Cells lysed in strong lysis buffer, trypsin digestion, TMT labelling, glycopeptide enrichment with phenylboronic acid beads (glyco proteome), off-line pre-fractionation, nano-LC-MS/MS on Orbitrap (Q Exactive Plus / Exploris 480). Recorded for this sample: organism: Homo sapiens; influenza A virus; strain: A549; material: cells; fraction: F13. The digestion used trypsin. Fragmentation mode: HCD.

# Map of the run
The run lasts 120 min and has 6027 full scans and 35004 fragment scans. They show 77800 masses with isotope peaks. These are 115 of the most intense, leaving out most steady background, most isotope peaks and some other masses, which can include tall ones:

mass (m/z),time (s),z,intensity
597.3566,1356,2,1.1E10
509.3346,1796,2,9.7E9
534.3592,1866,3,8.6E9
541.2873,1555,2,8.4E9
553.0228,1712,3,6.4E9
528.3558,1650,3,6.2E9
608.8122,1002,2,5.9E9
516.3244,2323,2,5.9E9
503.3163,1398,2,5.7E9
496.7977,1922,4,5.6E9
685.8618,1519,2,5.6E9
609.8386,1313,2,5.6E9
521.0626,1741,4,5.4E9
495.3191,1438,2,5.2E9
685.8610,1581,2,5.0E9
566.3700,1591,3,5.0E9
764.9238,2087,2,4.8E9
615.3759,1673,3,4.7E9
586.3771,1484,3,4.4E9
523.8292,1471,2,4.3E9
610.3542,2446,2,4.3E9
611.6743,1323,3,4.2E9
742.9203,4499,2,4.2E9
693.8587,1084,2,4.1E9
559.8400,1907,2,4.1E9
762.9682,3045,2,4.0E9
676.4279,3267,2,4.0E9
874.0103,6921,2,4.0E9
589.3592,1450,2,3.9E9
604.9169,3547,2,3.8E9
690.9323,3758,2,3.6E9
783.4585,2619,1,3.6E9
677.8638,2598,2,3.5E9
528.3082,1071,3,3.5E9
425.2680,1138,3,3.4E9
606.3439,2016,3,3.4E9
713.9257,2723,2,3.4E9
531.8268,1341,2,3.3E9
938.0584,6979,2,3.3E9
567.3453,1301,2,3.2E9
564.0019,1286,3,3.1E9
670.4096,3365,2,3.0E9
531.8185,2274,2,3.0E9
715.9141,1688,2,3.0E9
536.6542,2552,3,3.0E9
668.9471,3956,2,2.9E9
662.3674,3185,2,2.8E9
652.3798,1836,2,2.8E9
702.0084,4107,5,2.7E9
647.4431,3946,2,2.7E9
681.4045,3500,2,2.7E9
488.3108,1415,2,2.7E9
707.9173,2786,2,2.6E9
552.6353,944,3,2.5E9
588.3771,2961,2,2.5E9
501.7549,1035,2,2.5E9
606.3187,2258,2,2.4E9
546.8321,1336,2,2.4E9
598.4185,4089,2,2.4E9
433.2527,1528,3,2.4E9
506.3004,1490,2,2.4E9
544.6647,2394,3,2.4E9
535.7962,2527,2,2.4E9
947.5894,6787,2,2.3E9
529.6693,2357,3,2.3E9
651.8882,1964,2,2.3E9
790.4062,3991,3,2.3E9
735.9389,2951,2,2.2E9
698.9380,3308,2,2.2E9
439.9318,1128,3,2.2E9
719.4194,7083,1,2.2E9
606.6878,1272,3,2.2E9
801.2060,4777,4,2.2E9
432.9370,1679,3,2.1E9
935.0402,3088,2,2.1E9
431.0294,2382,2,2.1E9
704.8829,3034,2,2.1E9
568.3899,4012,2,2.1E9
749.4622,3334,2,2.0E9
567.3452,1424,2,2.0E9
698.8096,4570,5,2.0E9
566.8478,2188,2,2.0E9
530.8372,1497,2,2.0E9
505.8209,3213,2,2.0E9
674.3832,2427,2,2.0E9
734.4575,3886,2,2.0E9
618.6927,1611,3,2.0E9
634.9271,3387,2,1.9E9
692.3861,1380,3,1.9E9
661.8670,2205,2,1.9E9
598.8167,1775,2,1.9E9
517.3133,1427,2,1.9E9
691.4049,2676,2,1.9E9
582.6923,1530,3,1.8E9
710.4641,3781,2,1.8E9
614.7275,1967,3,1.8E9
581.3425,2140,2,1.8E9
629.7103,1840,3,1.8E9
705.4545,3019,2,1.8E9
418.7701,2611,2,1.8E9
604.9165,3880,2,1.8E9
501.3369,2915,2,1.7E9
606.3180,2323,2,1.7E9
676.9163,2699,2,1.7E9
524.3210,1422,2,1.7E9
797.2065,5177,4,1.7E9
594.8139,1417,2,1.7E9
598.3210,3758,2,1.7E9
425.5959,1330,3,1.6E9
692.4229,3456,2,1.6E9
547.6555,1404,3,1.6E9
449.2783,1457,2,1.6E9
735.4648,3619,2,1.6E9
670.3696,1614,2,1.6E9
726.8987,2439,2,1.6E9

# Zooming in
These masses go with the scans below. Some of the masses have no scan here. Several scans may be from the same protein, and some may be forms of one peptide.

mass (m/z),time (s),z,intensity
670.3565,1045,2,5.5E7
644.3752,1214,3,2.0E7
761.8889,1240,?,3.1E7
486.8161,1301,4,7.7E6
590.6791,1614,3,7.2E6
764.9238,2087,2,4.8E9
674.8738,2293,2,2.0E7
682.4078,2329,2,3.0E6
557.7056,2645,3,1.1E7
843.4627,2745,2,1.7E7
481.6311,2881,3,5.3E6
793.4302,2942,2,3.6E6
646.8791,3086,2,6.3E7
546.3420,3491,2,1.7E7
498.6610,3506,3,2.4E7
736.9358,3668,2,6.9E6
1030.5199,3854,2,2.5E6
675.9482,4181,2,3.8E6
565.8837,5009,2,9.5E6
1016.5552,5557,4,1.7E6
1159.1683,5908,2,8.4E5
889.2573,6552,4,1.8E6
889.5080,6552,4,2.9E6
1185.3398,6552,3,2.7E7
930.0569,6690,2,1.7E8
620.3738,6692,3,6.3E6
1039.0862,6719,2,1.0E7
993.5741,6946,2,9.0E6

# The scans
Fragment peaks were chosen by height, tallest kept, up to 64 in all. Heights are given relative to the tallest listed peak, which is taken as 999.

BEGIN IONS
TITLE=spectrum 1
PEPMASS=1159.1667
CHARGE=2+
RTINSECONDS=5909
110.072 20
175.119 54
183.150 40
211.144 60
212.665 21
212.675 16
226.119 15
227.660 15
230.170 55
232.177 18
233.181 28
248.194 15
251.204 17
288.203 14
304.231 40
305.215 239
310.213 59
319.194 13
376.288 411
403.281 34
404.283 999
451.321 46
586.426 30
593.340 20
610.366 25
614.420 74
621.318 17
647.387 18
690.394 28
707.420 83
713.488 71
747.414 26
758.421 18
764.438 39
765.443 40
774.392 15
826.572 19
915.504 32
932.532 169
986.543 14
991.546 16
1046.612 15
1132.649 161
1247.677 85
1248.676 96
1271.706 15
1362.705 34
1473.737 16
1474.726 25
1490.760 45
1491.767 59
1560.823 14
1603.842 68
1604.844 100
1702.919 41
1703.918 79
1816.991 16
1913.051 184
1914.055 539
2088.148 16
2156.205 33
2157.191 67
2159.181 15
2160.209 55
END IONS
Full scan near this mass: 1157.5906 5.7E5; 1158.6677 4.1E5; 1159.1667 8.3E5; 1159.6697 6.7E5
Proposed sequence: [TMTpro]-VPIVIQDDSLPAGPPPQIR selected as M+1
Estimated probability: 99%
Protein: SUZ RNA-binding domain-containing (SZRD1, Q7Z422)
Peak annotations: 404.283 b1 | 1914.055 y18 iso1 | 376.288 a1 | 305.215 cleaved tag | 1913.051 y18 | 932.532 y9 | 1132.649 y11 | 1604.844 y15 iso1 | 1248.676 y12 iso1 | 1247.677 y12 | 707.420 y6 | 1703.918 y16 iso1 | 614.420 b3 | 713.488 b4 | 1603.842 y15 | 211.144 internal-PI | 310.213 internal-PIV | 1491.767 y14 iso1 | 175.119 y1 | 1490.760 y14 | 1702.919 y16 | 183.150 internal-PI-CO | 765.443 y7 iso1 | 764.438 y7 | 1362.705 y13 | 915.504 y9-NH3 | 586.426 a3 | 690.394 y6-NH3 | 747.414 y7-NH3 | 610.366 y5 | 593.340 y5-NH3 | 826.572 b5 | 1473.737 y14-NH3 | 1271.706 b9 | 226.119 internal-PQ | 288.203 y2

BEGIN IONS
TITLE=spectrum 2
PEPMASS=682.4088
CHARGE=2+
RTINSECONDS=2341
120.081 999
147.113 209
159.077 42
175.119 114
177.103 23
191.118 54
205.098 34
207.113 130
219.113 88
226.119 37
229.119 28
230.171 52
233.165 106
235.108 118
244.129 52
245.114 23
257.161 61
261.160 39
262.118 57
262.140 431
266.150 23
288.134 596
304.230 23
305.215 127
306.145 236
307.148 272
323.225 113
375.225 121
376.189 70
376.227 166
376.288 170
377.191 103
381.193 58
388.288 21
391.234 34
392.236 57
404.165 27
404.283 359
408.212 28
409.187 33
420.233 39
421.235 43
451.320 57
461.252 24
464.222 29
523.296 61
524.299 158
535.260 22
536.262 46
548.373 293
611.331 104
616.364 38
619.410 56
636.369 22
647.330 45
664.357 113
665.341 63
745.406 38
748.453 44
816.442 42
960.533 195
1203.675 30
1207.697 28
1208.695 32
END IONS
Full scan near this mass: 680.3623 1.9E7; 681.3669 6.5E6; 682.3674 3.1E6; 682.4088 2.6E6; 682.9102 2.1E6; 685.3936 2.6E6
Proposed sequence: [TMTpro]-VPDEAPK[TMTpro]
Estimated probability: 98%
Protein: Metalloreductase STEAP3 (STEAP3, Q658P3)
Peak annotations: 404.283 b1 | 548.373 y2 | 960.533 y6 | 376.288 a1 | 305.215 cleaved tag | 451.320 y1 | 619.410 y3 | 748.453 y4 | 816.442 b5 | 745.406 b4 | 616.364 b3

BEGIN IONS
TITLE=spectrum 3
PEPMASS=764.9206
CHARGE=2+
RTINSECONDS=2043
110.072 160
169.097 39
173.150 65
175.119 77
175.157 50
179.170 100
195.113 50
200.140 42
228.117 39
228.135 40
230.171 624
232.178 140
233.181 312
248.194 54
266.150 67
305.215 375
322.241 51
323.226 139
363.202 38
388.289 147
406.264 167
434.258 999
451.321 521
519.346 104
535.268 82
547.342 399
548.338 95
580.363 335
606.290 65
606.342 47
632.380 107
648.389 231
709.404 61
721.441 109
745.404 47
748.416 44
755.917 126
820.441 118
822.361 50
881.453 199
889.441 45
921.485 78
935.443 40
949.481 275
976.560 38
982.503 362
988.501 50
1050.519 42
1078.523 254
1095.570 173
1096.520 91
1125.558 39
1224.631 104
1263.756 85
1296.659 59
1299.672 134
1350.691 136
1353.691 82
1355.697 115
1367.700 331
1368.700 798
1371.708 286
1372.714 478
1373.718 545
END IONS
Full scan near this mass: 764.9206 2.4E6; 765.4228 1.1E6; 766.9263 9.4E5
Proposed sequence: [TMTpro]-EITDGEEK[TMTpro]
Estimated probability: 90%
Protein: Protein canopy homolog 4 (CNPY4, Q8N129)
Peak annotations: 434.258 b1 | 451.321 y1 | 547.342 b2 | 305.215 cleaved tag | 982.503 y6 | 580.363 y2 | 949.481 b6 | 1078.523 b7 | 648.389 b3 | 881.453 y5 | 406.264 a1 | 755.917 p-H2O++ | 820.441 b5 | 519.346 a2 | 921.485 a6 | 709.404 y3 | 745.404 b4-H2O | 748.416 y4-H2O

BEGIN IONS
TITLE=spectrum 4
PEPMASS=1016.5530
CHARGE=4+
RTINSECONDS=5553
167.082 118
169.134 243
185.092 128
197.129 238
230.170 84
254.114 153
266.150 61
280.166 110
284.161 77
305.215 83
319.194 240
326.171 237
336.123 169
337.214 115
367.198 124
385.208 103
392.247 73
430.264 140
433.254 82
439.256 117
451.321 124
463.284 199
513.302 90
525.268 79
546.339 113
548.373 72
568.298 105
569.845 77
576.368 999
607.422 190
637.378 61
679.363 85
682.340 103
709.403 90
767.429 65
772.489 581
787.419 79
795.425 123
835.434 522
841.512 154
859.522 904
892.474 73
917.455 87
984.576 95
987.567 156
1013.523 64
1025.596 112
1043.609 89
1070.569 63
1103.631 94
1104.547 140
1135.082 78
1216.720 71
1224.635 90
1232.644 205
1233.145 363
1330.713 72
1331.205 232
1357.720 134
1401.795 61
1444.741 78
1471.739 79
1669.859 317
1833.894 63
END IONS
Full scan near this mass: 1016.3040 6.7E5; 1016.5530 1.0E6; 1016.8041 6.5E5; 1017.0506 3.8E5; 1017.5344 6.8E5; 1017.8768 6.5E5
Proposed sequence: [TMTpro]-SALPVSPSISSAPVPVEIENLPQSPGTDQHDRK[TMTpro] selected as M+2
Estimated probability: 80%
Lower-ranked matches: [TMTpro]-SALPVSPSISSAPVPVEIENLPQSPGTDHQDRK[TMTpro] selected as M+2 15%
Protein: Band 4.1-like protein 5 (EPB41L5, Q9HCM4), if the peptide is right
Peak annotations (best match): 576.368 b3 | 859.522 b6 | 772.489 b5 | 835.434 y12++ | 1233.145 y19++ iso1 | 1669.859 y12 | 169.134 internal-PV-CO | 197.129 internal-PV | 326.171 internal-PVE | 1331.205 y21++ iso1 | 1232.644 y19++ | 463.284 b2 | 607.422 y2 | 987.567 y5 | 841.512 b6-H2O | 1357.720 y9 | 185.092 internal-SP | 451.321 y1 | 167.082 internal-SP-H2O | 439.256 internal-PVEI | 1025.596 b8-H2O | 568.298 internal-PVEIE | 385.208 internal-SPSI | 682.340 internal-PVEIEN | 1043.609 b8 | 679.363 y9++ | 305.215 cleaved tag | 1444.741 y10 | 284.161 internal-PVS | 392.247 b1 | 548.373 a3 | 1330.713 y21++ | 1013.523 y15++ | 1401.795 b12 | 266.150 internal-PVS-H2O

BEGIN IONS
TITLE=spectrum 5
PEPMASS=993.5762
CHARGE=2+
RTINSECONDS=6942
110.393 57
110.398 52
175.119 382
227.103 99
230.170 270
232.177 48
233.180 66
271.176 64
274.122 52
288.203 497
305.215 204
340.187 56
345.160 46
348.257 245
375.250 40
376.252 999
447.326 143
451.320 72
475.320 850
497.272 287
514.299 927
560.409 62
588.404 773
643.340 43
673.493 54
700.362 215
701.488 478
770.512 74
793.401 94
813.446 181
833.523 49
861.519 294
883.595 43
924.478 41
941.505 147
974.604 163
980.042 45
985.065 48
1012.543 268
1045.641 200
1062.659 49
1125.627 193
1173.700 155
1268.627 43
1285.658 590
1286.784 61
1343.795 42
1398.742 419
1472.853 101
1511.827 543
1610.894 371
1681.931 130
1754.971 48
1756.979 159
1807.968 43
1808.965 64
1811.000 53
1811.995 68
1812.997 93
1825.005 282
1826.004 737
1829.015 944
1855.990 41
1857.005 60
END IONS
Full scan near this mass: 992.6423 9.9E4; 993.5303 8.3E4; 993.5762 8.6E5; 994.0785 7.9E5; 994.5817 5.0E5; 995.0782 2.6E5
Proposed sequence: [TMTpro]-AVLIC[Carbamidomethyl]LAQLGEPELR
Estimated probability: 99%
Protein: Telomere length regulation protein TEL2 homolog (TELO2, Q9Y4R8)
Peak annotations: 376.252 b1 | 514.299 y4 | 475.320 b2 | 588.404 b3 | 1285.658 y11 | 1511.827 y13 | 288.203 y2 | 701.488 b4 | 1398.742 y12 | 175.119 y1 | 1610.894 y14 | 861.519 b5 | 497.272 y4-NH3 | 1012.543 y9 | 348.257 a1 | 700.362 y6 | 305.215 cleaved tag | 1045.641 b7 | 1125.627 y10 | 813.446 y7 | 974.604 b6 | 1173.700 b8 | 941.505 y8 | 447.326 a2 | 1681.931 b13-NH3 | 1472.853 b11 | 227.103 internal-EP | 271.176 y2-NH3 | 560.409 a3 | 1286.784 b9 | 340.187 internal-PEL | 673.493 a4 | 274.122 internal-IC[Carbamidomethyl] | 833.523 a5 | 985.065 p-NH3++ | 345.160 internal-C[Carbamidomethyl]LA | 643.340 y5 | 1268.627 y11-NH3 | 1343.795 b10 | 924.478 y8-NH3

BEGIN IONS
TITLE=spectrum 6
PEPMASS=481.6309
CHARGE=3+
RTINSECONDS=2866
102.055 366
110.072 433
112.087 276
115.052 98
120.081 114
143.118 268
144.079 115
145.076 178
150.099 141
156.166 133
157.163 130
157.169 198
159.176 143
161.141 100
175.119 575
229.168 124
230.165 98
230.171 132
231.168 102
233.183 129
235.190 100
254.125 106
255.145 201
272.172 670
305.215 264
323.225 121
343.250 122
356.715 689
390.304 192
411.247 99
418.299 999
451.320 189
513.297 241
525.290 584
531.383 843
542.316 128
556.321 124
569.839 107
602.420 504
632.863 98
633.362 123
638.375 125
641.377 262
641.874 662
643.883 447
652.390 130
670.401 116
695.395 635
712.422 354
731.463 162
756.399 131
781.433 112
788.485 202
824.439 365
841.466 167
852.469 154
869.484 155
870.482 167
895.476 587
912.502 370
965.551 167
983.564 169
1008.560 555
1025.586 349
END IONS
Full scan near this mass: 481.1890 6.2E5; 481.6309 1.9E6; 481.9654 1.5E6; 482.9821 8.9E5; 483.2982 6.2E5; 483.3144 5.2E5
Proposed sequence: [TMTpro]-LLAEGINRPR
Estimated probability: 99%
Protein: DNA topoisomerase 3-beta-1 (TOP3B, O95985)
Peak annotations: 418.299 b1 | 531.383 b2 | 356.715 y6++ | 272.172 y2 | 695.395 y6-NH3 | 895.476 y8-NH3 | 525.290 y4-NH3 | 175.119 y1 | 1008.560 y9-NH3 | 602.420 b3 | 912.502 y8 | 102.055 immonium E | 824.439 y7-NH3 | 712.422 y6 | 1025.586 y9 | 112.087 immonium R-NH3 | 305.215 cleaved tag | 513.297 y9++ | 788.485 b5 | 255.145 y2-NH3 | 390.304 a1 | 841.466 y7 | 731.463 b4 | 542.316 y4 | 638.375 y5-NH3 | 411.247 y3-NH3

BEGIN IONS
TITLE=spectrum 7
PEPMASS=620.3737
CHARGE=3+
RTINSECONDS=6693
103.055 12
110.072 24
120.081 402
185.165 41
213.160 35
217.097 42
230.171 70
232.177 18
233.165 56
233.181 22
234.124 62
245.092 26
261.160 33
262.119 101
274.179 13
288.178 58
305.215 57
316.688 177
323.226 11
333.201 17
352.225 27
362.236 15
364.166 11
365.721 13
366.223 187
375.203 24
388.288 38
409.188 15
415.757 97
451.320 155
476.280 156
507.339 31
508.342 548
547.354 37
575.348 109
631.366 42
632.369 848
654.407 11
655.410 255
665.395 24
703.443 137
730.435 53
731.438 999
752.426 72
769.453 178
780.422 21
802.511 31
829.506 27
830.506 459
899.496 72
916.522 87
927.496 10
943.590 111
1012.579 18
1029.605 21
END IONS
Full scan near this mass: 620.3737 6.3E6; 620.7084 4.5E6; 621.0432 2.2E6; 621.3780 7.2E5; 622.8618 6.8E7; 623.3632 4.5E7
Proposed sequence: [TMTpro]-GNVGVVLFNFGK[TMTpro]
Estimated probability: 99%
Protein: Deoxyuridine 5'-triphosphate nucleotidohydrolase, mitochondrial (DUT, P33316)
Peak annotations: 731.438 b5 | 632.369 b4 | 508.342 y2 | 830.506 b6 | 120.081 immonium F | 655.410 y3 | 769.453 y4 | 476.280 b2 | 451.320 y1 | 703.443 a5 | 943.590 b7 | 575.348 b3 | 262.119 internal-FN | 916.522 y5 | 752.426 y4-NH3 | 899.496 y5-NH3 | 234.124 internal-FN-CO | 305.215 cleaved tag | 233.165 internal-LF-CO | 185.165 internal-VL-CO | 547.354 a3 | 213.160 internal-VL | 261.160 internal-LF | 802.511 a6 | 375.203 internal-LFN | 1029.605 y6 | 1012.579 y6-NH3 | 409.188 internal-FNF | 362.236 b1

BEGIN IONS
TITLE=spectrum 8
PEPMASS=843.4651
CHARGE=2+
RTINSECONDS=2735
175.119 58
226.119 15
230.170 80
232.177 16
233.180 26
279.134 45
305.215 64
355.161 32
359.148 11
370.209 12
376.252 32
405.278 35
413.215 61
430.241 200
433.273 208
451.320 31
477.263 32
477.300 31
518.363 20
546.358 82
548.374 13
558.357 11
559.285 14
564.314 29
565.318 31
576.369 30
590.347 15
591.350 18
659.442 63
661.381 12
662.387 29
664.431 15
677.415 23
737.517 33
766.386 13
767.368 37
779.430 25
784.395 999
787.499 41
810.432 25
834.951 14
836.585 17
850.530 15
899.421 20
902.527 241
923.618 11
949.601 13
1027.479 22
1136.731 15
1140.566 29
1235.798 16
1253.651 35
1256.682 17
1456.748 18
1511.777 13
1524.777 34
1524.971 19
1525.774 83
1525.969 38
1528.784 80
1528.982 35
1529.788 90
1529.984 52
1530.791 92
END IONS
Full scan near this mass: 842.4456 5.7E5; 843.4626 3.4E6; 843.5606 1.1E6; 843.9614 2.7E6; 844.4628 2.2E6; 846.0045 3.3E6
Proposed sequence: [TMTpro]-QLLQDPQEPSAR
Estimated probability: 99%
Protein: rRNA methyltransferase 1, mitochondrial (MRM1, Q6IN84)
Peak annotations: 784.395 y7 | 902.527 b5 | 433.273 b1 | 430.241 y4 | 546.358 b2 | 305.215 cleaved tag | 659.442 b3 | 413.215 y4-NH3 | 175.119 y1 | 787.499 b4 | 767.368 y7-NH3 | 1253.651 y11 | 405.278 a1 | 355.161 internal-PQE | 1140.566 y10 | 1027.479 y9 | 518.363 a2 | 899.421 y8 | 1256.682 b8 | 226.119 internal-PQ | 834.951 p-NH3++ | 559.285 y5 | 766.386 y7-H2O
Probable second peptide in the scan: [TMTpro]-K[TMTpro]VSVNVK[TMTpro], 2+, precursor 843.56. Ions: 451.320 y1 | 664.431 y3 | 836.585 b2 | 850.530 y5 | 923.618 b3 | 949.601 y6 | 1136.731 b5 | 1235.798 b6

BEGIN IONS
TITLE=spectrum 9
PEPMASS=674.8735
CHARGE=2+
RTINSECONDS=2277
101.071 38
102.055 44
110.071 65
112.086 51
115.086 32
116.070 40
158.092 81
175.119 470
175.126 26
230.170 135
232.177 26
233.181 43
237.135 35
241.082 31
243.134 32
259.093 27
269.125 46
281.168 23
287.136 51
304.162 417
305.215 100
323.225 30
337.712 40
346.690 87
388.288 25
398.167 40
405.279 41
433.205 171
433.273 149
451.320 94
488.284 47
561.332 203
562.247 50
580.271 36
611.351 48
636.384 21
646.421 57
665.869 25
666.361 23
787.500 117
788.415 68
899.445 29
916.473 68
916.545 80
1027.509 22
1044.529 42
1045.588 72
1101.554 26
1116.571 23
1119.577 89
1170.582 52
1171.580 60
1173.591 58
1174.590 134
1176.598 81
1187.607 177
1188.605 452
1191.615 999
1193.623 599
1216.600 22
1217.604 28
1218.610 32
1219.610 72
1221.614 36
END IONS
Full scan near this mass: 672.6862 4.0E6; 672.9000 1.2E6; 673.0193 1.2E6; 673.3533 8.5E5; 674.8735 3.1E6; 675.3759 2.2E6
Proposed sequence: [TMTpro]-QQLLEEER
Estimated probability: 99%
Protein: Ribosome biogenesis protein SLX9 homolog (SLX9, Q9NSI2)
Peak annotations: 175.119 y1 | 304.162 y2 | 561.332 b2 | 433.205 y3 | 433.273 b1 | 787.500 b4 | 305.215 cleaved tag | 158.092 y1-NH3 | 916.545 b5 | 1045.588 b6 | 916.473 y7 | 788.415 y6 | 646.421 a3 | 112.086 immonium R-NH3 | 287.136 y2-NH3 | 562.247 y4 | 102.055 immonium E | 405.279 a1 | 101.071 immonium Q | 899.445 y7-NH3 | 665.869 p-H2O++ | 666.361 p-NH3++

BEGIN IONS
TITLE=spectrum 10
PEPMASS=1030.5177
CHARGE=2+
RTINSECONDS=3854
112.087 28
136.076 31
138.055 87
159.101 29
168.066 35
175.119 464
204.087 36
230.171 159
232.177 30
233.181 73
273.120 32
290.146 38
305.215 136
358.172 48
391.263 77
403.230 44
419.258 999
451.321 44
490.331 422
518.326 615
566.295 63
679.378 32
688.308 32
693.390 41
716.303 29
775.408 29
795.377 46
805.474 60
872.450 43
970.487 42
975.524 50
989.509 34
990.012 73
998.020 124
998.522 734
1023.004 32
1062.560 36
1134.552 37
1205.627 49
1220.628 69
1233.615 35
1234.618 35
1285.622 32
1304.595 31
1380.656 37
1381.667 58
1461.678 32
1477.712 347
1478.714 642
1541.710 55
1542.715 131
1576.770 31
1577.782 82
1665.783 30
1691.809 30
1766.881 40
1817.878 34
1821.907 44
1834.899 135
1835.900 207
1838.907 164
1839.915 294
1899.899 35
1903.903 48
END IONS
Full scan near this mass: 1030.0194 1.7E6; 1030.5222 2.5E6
Proposed sequence: [TMTpro]-NVPC[Carbamidomethyl]GTSGGVM[Oxidation]IYIDR selected as M+1
Estimated probability: 99%
Protein: Erlin-1 (ERLIN1, O75477)
Peak annotations: 419.258 b1 | 998.522 p-CH4SO++ iso1 | 1478.714 y14-CH4SO iso1 | 518.326 b2 | 175.119 y1 | 490.331 a2 | 1477.712 y14-CH4SO | 305.215 cleaved tag | 1542.715 y14 iso1 | 998.020 p-CH4SO++ | 391.263 a1 | 1220.628 y12-CH4SO | 566.295 y4 | 1381.667 b11 iso1 | 1541.710 y14 | 975.524 y9-CH4SO | 1205.627 a10 | 403.230 y3 | 290.146 y2 | 1134.552 b9 | 1380.656 b11 | 1062.560 y10-CH4SO | 1234.618 b10 iso1 | 1233.615 b10 | 679.378 y5 | 273.120 y2-NH3 | 136.076 immonium Y | 775.408 b4 | 112.087 immonium R-NH3

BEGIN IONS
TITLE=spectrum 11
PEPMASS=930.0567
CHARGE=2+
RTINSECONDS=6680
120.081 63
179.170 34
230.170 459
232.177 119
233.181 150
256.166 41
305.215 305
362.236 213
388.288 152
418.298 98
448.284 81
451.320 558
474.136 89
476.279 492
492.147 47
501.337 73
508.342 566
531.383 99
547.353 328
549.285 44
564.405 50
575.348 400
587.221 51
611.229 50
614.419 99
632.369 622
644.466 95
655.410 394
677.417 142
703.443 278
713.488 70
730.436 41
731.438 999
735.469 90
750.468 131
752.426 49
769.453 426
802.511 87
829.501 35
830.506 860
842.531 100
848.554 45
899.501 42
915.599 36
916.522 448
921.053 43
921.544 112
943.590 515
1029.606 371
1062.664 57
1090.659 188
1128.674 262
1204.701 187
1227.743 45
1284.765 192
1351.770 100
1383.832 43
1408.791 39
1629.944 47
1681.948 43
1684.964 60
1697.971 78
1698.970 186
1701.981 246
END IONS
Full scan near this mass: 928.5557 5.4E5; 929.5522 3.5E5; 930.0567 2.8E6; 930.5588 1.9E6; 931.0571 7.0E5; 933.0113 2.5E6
Same neutral mass as scan 7, in a different charge state and at about the same time. Recurring here: that scan's b6, b7, y1, y2, y3, y4, y5 and y6.
Proposed sequence: [TMTpro]-GNVGVVLFNFGK[TMTpro]
Estimated probability: 99%
Protein: Deoxyuridine 5'-triphosphate nucleotidohydrolase, mitochondrial (DUT, P33316)
Peak annotations: 731.438 b5 | 830.506 b6 | 632.369 b4 | 508.342 y2 | 451.320 y1 | 943.590 b7 | 476.279 b2 | 916.522 y5 | 769.453 y4 | 575.348 b3 | 655.410 y3 | 1029.606 y6 | 547.353 a3 | 305.215 cleaved tag | 703.443 a5 | 1128.674 y7 | 362.236 b1 | 1284.765 y9 | 1090.659 b8 | 1204.701 b9 | 921.544 p-NH3++ | 1351.770 b10 | 802.511 a6 | 448.284 a2 | 120.081 immonium F | 1062.664 a8 | 752.426 y4-NH3 | 1227.743 y8 | 921.053 p-H2O++ | 1383.832 y10 | 899.501 y5-NH3 | 256.166 internal-VGV | 1408.791 b11 | 915.599 a7

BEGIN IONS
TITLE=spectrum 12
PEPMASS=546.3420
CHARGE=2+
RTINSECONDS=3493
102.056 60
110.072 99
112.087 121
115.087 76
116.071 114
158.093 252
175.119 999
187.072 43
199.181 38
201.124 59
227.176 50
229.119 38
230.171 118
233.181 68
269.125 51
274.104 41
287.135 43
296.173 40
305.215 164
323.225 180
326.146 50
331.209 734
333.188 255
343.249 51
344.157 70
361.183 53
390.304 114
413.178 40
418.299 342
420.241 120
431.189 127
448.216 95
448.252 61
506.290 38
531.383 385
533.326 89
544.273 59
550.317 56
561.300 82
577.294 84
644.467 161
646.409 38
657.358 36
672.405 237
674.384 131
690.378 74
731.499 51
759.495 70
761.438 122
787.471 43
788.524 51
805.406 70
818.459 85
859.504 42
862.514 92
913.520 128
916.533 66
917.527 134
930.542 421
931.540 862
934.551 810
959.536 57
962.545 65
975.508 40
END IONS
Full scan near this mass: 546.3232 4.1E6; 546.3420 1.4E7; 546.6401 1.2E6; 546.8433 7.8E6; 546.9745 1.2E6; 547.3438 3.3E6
Proposed sequence: [TMTpro]-LLLSGER
Estimated probability: 98%
Protein: ATPase family AAA domain-containing protein 2B (ATAD2B, Q9ULI0) (or a close relative)
Peak annotations: 175.119 y1 | 531.383 b2 | 418.299 b1 | 158.093 y1-NH3 | 305.215 cleaved tag | 644.467 b3 | 674.384 y6 | 431.189 y4-NH3 | 112.087 immonium R-NH3 | 390.304 a1 | 448.216 y4 | 561.300 y5 | 344.157 y3-NH3 | 102.056 immonium E | 544.273 y5-NH3 | 361.183 y3 | 788.524 b5 | 731.499 b4 | 287.135 y2-NH3 | 274.104 internal-SGE | 657.358 y6-NH3
Probable second peptide in the scan: [TMTpro]-DILDGVR, 2+, precursor 546.32. Ions: 331.209 y3 | 533.326 b2 | 646.409 b3 | 672.405 y6 | 761.438 b4 | 818.459 b5 | 917.527 b6

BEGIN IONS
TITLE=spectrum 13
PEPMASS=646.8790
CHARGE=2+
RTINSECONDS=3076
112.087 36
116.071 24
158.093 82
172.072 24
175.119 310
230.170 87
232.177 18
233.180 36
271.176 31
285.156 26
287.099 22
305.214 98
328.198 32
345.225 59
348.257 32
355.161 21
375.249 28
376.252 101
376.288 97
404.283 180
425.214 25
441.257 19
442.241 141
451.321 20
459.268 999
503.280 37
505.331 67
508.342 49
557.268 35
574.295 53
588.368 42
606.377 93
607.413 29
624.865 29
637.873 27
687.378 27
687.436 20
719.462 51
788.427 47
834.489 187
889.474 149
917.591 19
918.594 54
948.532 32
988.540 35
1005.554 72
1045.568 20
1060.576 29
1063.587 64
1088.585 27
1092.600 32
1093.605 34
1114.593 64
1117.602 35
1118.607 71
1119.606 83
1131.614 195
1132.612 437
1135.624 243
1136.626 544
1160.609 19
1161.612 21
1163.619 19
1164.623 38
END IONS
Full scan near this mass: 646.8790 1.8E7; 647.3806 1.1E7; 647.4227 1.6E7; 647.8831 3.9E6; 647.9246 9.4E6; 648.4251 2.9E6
Proposed sequence: [TMTpro]-VTTLDNGLR
Estimated probability: 99%
Protein: Mitochondrial-processing peptidase subunit alpha (PMPCA, Q10713)
Peak annotations: 459.268 y4 | 175.119 y1 | 834.489 b5 | 404.283 b1 | 889.474 y8 | 442.241 y4-NH3 | 305.214 cleaved tag | 376.288 a1 | 606.377 b3 | 158.093 y1-NH3 | 1005.554 b7 | 505.331 b2 | 345.225 y3 | 574.295 y5 | 719.462 b4 | 788.427 y7 | 588.368 b3-H2O | 112.087 immonium R-NH3 | 557.268 y5-NH3 | 948.532 b6 | 328.198 y3-NH3 | 271.176 y2-NH3 | 687.378 y6 | 637.873 p-H2O++ | 285.156 internal-NGL | 172.072 internal-NG | 287.099 internal-DNG | 441.257 y4-H2O

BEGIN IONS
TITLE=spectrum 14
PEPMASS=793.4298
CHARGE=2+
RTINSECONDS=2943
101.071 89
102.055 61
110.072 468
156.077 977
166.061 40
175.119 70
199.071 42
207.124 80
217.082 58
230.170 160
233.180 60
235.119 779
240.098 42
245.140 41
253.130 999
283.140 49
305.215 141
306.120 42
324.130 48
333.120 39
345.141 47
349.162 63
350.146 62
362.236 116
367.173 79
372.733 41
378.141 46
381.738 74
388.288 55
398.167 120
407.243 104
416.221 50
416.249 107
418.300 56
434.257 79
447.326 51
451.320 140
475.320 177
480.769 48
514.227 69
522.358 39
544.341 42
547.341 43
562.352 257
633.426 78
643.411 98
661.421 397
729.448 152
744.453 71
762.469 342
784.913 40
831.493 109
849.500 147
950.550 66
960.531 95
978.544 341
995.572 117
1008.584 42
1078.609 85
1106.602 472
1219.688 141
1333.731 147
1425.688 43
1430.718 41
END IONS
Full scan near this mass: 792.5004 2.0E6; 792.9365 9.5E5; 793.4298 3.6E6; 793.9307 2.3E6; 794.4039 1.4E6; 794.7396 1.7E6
Proposed sequence: [TMTpro]-GLSVTSEQINPH
Estimated probability: 99%
Protein: ATPase family AAA domain-containing protein 2B (ATAD2B, Q9ULI0)
Peak annotations: 253.130 y2 | 156.077 y1 | 235.119 y2-H2O | 1106.602 b8 | 110.072 immonium H | 661.421 b4 | 762.469 b5 | 978.544 b7 | 562.352 b3 | 475.320 b2 | 1333.731 b10 | 849.500 b6 | 305.215 cleaved tag | 1219.688 b9 | 362.236 b1 | 831.493 b6-H2O | 643.411 b4-H2O | 960.531 b7-H2O | 101.071 immonium Q | 1078.609 a8 | 367.173 y3 | 633.426 a4 | 744.453 b5-H2O | 950.550 a7 | 349.162 y3-H2O | 350.146 y3-NH3 | 102.055 immonium E | 217.082 internal-SE | 447.326 a2 | 345.141 internal-SEQ | 199.071 internal-SE-H2O | 544.341 b3-H2O | 784.913 p-NH3++

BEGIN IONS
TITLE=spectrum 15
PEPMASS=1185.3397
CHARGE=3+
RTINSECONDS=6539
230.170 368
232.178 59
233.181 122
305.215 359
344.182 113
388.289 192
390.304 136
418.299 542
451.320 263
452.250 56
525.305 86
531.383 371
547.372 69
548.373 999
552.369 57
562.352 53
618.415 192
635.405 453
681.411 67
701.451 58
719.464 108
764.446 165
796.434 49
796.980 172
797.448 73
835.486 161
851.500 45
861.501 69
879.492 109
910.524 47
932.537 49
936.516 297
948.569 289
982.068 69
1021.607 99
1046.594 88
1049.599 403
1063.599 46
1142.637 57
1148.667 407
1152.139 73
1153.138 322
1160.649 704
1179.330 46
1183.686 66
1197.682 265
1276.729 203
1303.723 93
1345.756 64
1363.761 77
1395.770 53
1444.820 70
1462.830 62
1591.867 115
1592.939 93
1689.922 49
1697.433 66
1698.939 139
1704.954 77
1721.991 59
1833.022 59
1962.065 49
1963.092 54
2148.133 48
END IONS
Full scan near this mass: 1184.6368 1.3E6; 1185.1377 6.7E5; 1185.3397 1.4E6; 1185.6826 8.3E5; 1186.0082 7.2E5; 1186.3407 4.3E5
Proposed sequence: [TMTpro]-LLSTC[Carbamidomethyl]GLVQSVELQEK[TMTpro]PDLAESPK[TMTpro]
Estimated probability: 99%
Protein: Ribosomal RNA-processing protein 7 homolog A (RRP7A, Q9Y3A4)
Peak annotations: 548.373 y2 | 1160.649 y8 | 418.299 b1 | 635.405 y3 | 1148.667 b8 | 1049.599 b7 | 531.383 b2 | 305.215 cleaved tag | 936.516 b6 | 948.569 y6 | 1197.682 b16++ | 451.320 y1 | 1276.729 b9 | 618.415 b3 | 796.980 y9++ | 764.446 y4 | 835.486 y5 | 390.304 a1 | 1591.867 b12 | 879.492 b5 | 719.464 b4 | 1021.607 a7 | 1303.723 b18++ | 1592.939 y9 | 1046.594 y13++ | 1363.761 b10 | 1704.954 b13 | 1444.820 b11-H2O | 982.068 y12++ | 861.501 y10++ | 1345.756 b10-H2O | 1462.830 b11 | 1833.022 b14 | 1721.991 y10 | 701.451 b4-H2O | 1142.637 y8-H2O | 562.352 internal-EK[TMTpro] | 1962.065 b15 | 1179.330 p-H2O+++ | 1063.599 y7 | 851.500 a5

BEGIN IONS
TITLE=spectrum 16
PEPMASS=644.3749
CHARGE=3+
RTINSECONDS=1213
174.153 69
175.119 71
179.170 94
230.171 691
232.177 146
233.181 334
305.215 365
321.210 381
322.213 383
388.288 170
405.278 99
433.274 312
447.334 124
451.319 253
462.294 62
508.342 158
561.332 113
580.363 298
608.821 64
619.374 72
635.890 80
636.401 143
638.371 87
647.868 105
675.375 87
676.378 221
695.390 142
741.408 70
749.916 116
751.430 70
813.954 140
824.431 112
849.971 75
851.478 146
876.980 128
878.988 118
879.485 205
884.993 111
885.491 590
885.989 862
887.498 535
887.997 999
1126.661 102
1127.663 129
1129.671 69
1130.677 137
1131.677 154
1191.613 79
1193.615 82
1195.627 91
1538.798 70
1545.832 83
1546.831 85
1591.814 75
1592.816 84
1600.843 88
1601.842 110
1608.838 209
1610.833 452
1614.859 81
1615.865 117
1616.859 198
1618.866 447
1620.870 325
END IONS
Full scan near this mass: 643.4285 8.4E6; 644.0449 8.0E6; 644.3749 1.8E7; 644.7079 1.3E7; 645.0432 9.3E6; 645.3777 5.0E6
Proposed sequence: [TMTpro]-QQNK[TMTpro]EDEK[TMTpro]
Estimated probability: 99%
Protein: EPM2A-interacting protein 1 (EPM2AIP1, Q7L775)
Peak annotations: 305.215 cleaved tag | 433.274 b1 | 580.363 y2 | 451.319 y1 | 676.378 b6++ | 695.390 y3 | 749.916 y7++ | 561.332 b2 | 824.431 y4 | 405.278 a1 | 638.371 p-H2O+++ | 675.375 b3 | 741.408 y7-NH3++

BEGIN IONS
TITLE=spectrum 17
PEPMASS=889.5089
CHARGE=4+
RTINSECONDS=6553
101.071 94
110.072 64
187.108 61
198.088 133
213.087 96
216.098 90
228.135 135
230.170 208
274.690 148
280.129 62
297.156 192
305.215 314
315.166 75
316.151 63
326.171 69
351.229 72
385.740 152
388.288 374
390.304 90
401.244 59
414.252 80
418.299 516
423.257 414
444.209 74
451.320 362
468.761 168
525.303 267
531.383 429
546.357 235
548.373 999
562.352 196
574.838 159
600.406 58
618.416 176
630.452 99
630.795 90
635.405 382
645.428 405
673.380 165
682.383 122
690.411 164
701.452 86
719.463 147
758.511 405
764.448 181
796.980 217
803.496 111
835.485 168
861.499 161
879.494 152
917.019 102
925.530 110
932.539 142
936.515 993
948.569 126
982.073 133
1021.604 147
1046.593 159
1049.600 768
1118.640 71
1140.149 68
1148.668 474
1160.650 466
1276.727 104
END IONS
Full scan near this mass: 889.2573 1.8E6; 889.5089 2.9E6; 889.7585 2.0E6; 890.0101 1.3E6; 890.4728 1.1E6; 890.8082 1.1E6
Proposed sequence: [TMTpro]-LLSTC[Carbamidomethyl]GLVQSVELQEK[TMTpro]PDLAESPK[TMTpro] selected as M+1
Estimated probability: 99%
Protein: Ribosomal RNA-processing protein 7 homolog A (RRP7A, Q9Y3A4)
Peak annotations: 548.373 y2 | 936.515 b6 | 1049.600 b7 | 418.299 b1 | 1148.668 b8 | 1160.650 y8 | 531.383 b2 | 635.405 y3 | 451.320 y1 | 305.215 cleaved tag | 796.980 y9++ | 562.352 internal-EK[TMTpro] | 297.156 internal-VQS-H2O | 764.448 y4 | 618.416 b3 | 835.485 y5 | 690.411 internal-QEK[TMTpro] | 861.499 y10++ | 1046.593 y13++ | 879.494 b5 | 274.690 y2++ | 719.463 b4 | 1021.604 a7 | 228.135 internal-VQ | 198.088 internal-QS-H2O | 982.073 y12++ | 948.569 y6 | 803.496 internal-LQEK[TMTpro] | 925.530 y11++ | 1276.727 b9 | 917.019 y11-NH3++ | 213.087 internal-PD | 101.071 immonium Q | 216.098 internal-QS | 390.304 a1 | 701.452 b4-H2O | 315.166 internal-VQS | 444.209 internal-QSVE | 326.171 internal-PDL | 316.151 internal-SVE | 187.108 internal-SV | 600.406 b3-H2O

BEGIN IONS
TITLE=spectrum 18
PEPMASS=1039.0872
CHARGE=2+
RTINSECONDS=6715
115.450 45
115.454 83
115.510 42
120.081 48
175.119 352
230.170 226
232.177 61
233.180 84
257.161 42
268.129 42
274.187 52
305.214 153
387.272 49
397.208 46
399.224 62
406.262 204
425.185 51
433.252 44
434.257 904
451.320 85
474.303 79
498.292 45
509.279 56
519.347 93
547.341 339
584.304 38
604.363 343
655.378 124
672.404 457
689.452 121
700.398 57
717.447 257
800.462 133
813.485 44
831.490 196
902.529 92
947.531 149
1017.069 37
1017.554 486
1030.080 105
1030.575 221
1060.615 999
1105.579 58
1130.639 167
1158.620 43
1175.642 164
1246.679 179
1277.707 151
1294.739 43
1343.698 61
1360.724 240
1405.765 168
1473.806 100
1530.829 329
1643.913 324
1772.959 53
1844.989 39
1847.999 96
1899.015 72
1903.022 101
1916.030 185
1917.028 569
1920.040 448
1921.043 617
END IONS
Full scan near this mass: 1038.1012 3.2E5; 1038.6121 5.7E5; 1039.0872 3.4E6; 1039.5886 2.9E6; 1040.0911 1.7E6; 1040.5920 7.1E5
Proposed sequence: [TMTpro]-ELGLNADLFQPTSLVR
Estimated probability: 99%
Protein: E3 ubiquitin-protein ligase HECTD3 (HECTD3, Q5T447)
Peak annotations: 1060.615 y9 | 434.257 b1 | 1017.554 b7 | 672.404 y6 | 175.119 y1 | 604.363 b3 | 547.341 b2 | 1530.829 y14 | 1643.913 y15 | 717.447 b4 | 1360.724 y12 | 1030.575 p-NH3++ | 406.262 a1 | 831.490 b5 | 1246.679 y11 | 1405.765 b10 | 1130.639 b8 | 1175.642 y10 | 305.214 cleaved tag | 1277.707 b9 | 947.531 y8 | 800.462 y7 | 655.378 y6-NH3 | 689.452 a4 | 1030.080 p-H2O++ | 1473.806 y13 | 519.347 a2 | 902.529 b6 | 474.303 y4 | 399.224 internal-PTSL | 1343.698 y12-NH3 | 274.187 y2 | 387.272 y3 | 120.081 immonium F | 498.292 internal-PTSLV | 813.485 b5-H2O | 1158.620 y10-NH3 | 257.161 y2-NH3

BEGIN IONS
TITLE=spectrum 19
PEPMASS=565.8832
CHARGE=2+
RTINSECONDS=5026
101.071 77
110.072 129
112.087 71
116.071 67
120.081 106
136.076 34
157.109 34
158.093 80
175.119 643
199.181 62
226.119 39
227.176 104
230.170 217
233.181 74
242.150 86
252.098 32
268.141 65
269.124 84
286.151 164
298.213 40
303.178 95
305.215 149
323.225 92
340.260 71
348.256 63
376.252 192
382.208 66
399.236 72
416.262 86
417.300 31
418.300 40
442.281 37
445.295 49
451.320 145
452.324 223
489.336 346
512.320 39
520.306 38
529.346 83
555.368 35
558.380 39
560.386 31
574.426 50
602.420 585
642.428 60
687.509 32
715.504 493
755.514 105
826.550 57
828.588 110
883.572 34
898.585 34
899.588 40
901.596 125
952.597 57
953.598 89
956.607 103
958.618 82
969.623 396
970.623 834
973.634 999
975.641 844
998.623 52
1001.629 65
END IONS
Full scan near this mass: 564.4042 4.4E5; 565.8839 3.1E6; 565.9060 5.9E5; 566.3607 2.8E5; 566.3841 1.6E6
Proposed sequence: [TMTpro]-ALLLLQR
Estimated probability: 99%
Protein: Telomere length regulation protein TEL2 homolog (TELO2, Q9Y4R8)
Peak annotations: 175.119 y1 | 602.420 b3 | 715.504 b4 | 489.336 b2 | 376.252 b1 | 286.151 y2-NH3 | 305.215 cleaved tag | 828.588 b5 | 755.514 y6 | 303.178 y2 | 416.262 y3 | 529.346 y4 | 158.093 y1-NH3 | 101.071 immonium Q | 399.236 y3-NH3 | 112.087 immonium R-NH3 | 340.260 internal-LLL | 348.256 a1 | 642.428 y5 | 574.426 a3 | 512.320 y4-NH3 | 157.109 y1-H2O | 687.509 a4

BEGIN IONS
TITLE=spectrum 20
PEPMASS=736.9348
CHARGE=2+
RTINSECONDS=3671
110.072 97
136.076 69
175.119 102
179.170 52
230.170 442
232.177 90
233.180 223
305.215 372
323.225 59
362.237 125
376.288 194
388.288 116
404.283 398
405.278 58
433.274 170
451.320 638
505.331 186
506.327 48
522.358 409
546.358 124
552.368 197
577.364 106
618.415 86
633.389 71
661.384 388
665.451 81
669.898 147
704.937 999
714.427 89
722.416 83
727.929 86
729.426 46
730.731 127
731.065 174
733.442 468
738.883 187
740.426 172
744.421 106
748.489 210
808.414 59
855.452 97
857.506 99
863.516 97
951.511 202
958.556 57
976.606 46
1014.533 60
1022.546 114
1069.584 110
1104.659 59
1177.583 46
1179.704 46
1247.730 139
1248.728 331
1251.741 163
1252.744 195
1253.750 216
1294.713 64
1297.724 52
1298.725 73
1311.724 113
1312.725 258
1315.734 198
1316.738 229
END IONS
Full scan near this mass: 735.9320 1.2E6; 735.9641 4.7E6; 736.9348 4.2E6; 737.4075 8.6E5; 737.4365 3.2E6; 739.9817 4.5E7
Proposed sequence: [TMTpro]-GALDM[Oxidation]LTK[TMTpro]
Estimated probability: 99%
Protein: L-xylulose reductase (DCXR, Q7Z4W1)
Peak annotations: 704.937 p-CH4SO++ | 451.320 y1 | 661.384 b4 | 305.215 cleaved tag | 748.489 y4-CH4SO | 552.368 y2 | 433.274 b2 | 362.237 b1 | 546.358 b3 | 1022.546 b7 | 744.421 b5-CH4SO | 857.506 b6-CH4SO | 863.516 y5-CH4SO | 727.929 p-H2O++ | 665.451 y3 | 633.389 a4 | 808.414 b5 | 405.278 a2 | 958.556 b7-CH4SO | 976.606 y6-CH4SO

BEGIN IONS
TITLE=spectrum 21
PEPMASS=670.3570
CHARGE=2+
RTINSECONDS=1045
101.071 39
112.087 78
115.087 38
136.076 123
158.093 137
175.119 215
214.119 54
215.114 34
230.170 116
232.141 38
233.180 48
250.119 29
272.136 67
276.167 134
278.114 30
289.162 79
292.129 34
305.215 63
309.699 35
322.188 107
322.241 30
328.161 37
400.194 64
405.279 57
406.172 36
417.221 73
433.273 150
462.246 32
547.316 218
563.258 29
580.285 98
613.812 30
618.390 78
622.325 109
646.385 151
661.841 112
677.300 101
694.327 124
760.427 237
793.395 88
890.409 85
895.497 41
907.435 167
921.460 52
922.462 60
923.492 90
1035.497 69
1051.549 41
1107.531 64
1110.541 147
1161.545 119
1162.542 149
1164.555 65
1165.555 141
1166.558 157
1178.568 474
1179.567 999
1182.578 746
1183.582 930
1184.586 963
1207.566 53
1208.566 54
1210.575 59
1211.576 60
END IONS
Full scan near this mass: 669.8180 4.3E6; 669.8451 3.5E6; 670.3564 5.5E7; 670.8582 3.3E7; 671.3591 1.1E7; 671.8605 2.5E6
Proposed sequence: [TMTpro]-QNVNYQGGR
Estimated probability: 99%
Protein: Ubiquitin-associated domain-containing protein 2 (UBAC2, Q8NBM4)
Peak annotations: 760.427 b4 | 547.316 b2 | 175.119 y1 | 907.435 y8 | 646.385 b3 | 433.273 b1 | 158.093 y1-NH3 | 694.327 y6 | 136.076 immonium Y | 661.841 p-NH3++ | 677.300 y6-NH3 | 580.285 y5 | 923.492 b5 | 793.395 y7 | 890.409 y8-NH3 | 289.162 y3 | 112.087 immonium R-NH3 | 618.390 a3 | 417.221 y4 | 272.136 y3-NH3 | 400.194 y4-NH3 | 305.215 cleaved tag | 405.279 a1 | 895.497 a5 | 1051.549 b6 | 101.071 immonium Q | 232.141 y2 | 328.161 internal-NVN | 406.172 internal-NYQ | 215.114 y2-NH3 | 563.258 y5-NH3

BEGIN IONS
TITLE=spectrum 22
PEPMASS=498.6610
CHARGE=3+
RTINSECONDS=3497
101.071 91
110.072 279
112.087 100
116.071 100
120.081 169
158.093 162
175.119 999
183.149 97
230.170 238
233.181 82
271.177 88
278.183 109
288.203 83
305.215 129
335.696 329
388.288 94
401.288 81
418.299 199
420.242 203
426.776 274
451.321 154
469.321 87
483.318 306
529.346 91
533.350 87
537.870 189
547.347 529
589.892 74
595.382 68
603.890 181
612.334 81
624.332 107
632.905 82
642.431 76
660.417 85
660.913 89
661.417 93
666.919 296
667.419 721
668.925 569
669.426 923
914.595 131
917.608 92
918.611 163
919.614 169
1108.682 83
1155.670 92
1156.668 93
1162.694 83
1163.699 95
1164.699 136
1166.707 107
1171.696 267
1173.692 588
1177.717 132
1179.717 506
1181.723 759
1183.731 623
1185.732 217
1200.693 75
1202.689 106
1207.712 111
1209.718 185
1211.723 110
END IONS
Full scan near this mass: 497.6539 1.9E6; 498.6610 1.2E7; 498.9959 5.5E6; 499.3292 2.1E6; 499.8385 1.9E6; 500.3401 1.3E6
Proposed sequence: [TMTpro]-DK[TMTpro]IQLLR
Estimated probability: 99%
Protein: ATP synthase mitochondrial F1 complex assembly factor 1 (ATPAF1, Q5TC12)
Peak annotations: 175.119 y1 | 547.347 b4++ | 483.318 b3++ | 426.776 b2++ | 420.242 b1 | 537.870 y6++ | 603.890 b5++ | 158.093 y1-NH3 | 305.215 cleaved tag | 112.087 immonium R-NH3 | 101.071 immonium Q | 529.346 y4 | 271.177 y2-NH3 | 288.203 y2 | 401.288 y3 | 642.431 y5 | 595.382 b5-NH3++

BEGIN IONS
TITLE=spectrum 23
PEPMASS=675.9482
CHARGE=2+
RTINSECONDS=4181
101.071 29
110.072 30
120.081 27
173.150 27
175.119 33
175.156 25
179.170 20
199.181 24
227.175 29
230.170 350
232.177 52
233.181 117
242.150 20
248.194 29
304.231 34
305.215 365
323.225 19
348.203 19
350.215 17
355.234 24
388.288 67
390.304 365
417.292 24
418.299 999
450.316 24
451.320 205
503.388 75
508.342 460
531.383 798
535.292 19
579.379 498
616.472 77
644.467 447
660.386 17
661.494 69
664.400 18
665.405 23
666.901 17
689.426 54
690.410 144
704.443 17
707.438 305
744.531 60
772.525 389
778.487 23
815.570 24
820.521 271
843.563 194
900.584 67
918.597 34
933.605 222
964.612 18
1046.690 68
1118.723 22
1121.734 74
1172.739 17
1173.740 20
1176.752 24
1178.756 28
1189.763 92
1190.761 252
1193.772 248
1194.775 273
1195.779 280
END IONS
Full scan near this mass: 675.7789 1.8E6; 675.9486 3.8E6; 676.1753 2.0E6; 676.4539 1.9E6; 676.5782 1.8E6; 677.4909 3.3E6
Proposed sequence: [TMTpro]-LLLQAGK[TMTpro]
Estimated probability: 90%
Protein: rRNA methyltransferase 1, mitochondrial (MRM1, Q6IN84)
Peak annotations: 418.299 b1 | 531.383 b2 | 579.379 y3 | 508.342 y2 | 644.467 b3 | 772.525 b4 | 390.304 a1 | 305.215 cleaved tag | 707.438 y4 | 820.521 y5 | 933.605 y6 | 451.320 y1 | 843.563 b5 | 690.410 y4-NH3 | 616.472 a3 | 503.388 a2 | 900.584 b6 | 744.531 a4 | 689.426 y4-H2O | 227.175 internal-LL | 101.071 immonium Q | 199.181 internal-LL-CO | 355.234 internal-LLQ | 815.570 a5 | 242.150 internal-LQ

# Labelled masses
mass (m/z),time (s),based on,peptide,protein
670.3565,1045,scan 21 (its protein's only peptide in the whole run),[TMTpro]-QNVNYQGGR,UBAC2 (rests on one peptide)
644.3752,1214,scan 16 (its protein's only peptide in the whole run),[TMTpro]-QQNK[TMTpro]EDEK[TMTpro],EPM2AIP1 (rests on one peptide)
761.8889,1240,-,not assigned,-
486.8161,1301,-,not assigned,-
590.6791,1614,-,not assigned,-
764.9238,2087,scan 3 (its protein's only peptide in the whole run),[TMTpro]-EITDGEEK[TMTpro],CNPY4 (rests on one peptide)
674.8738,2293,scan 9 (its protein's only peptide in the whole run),[TMTpro]-QQLLEEER,SLX9 (rests on one peptide)
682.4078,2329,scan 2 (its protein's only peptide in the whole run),[TMTpro]-VPDEAPK[TMTpro],STEAP3 (rests on one peptide)
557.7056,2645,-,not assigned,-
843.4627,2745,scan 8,[TMTpro]-QLLQDPQEPSAR,MRM1
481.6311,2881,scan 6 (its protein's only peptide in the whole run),[TMTpro]-LLAEGINRPR,TOP3B (rests on one peptide)
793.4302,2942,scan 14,[TMTpro]-GLSVTSEQINPH,ATAD2B
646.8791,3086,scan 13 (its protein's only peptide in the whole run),[TMTpro]-VTTLDNGLR,PMPCA (rests on one peptide)
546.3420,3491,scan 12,[TMTpro]-LLLSGER,ATAD2B (or a close relative)
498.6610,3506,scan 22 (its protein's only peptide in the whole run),[TMTpro]-DK[TMTpro]IQLLR,ATPAF1 (rests on one peptide)
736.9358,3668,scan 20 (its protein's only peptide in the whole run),[TMTpro]-GALDM[Oxidation]LTK[TMTpro],DCXR (rests on one peptide)
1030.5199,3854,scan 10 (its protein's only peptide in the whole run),[TMTpro]-NVPC[Carbamidomethyl]GTSGGVM[Oxidation]IYIDR selected as M+1,ERLIN1 (rests on one peptide)
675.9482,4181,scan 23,[TMTpro]-LLLQAGK[TMTpro],MRM1
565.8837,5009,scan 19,[TMTpro]-ALLLLQR,TELO2
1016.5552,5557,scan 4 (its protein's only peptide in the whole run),[TMTpro]-SALPVSPSISSAPVPVEIENLPQSPGTDQHDRK[TMTpro] selected as M+2 (uncertain),"EPB41L5, if the peptide is right (rests on one peptide)"
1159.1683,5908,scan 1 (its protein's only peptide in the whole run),[TMTpro]-VPIVIQDDSLPAGPPPQIR selected as M+1,SZRD1 (rests on one peptide)
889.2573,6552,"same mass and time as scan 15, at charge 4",[TMTpro]-LLSTC[Carbamidomethyl]GLVQSVELQEK[TMTpro]PDLAESPK[TMTpro],RRP7A
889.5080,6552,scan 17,[TMTpro]-LLSTC[Carbamidomethyl]GLVQSVELQEK[TMTpro]PDLAESPK[TMTpro] selected as M+1,RRP7A
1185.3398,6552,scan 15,[TMTpro]-LLSTC[Carbamidomethyl]GLVQSVELQEK[TMTpro]PDLAESPK[TMTpro],RRP7A
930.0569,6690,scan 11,[TMTpro]-GNVGVVLFNFGK[TMTpro],DUT
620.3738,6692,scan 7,[TMTpro]-GNVGVVLFNFGK[TMTpro],DUT
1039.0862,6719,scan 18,[TMTpro]-ELGLNADLFQPTSLVR,HECTD3
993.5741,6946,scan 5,[TMTpro]-AVLIC[Carbamidomethyl]LAQLGEPELR,TELO2

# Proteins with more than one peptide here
- Scans 5 and 19: 2 peptides of Telomere length regulation protein TEL2 homolog (TELO2, Q9Y4R8). These scans cover residues 363-377 and 820-826 of its 837 residues.
- Scans 8 and 23: 2 peptides of rRNA methyltransferase 1, mitochondrial (MRM1, Q6IN84). These scans cover residues 72-78 and 318-329 of its 353 residues.
- Scans 12 and 14: 2 peptides of ATPase family AAA domain-containing protein 2B (ATAD2B, Q9ULI0). These scans cover residues 769-775 and 1086-1097 of its 1458 residues. 1 of the peptides could also come from a close relative.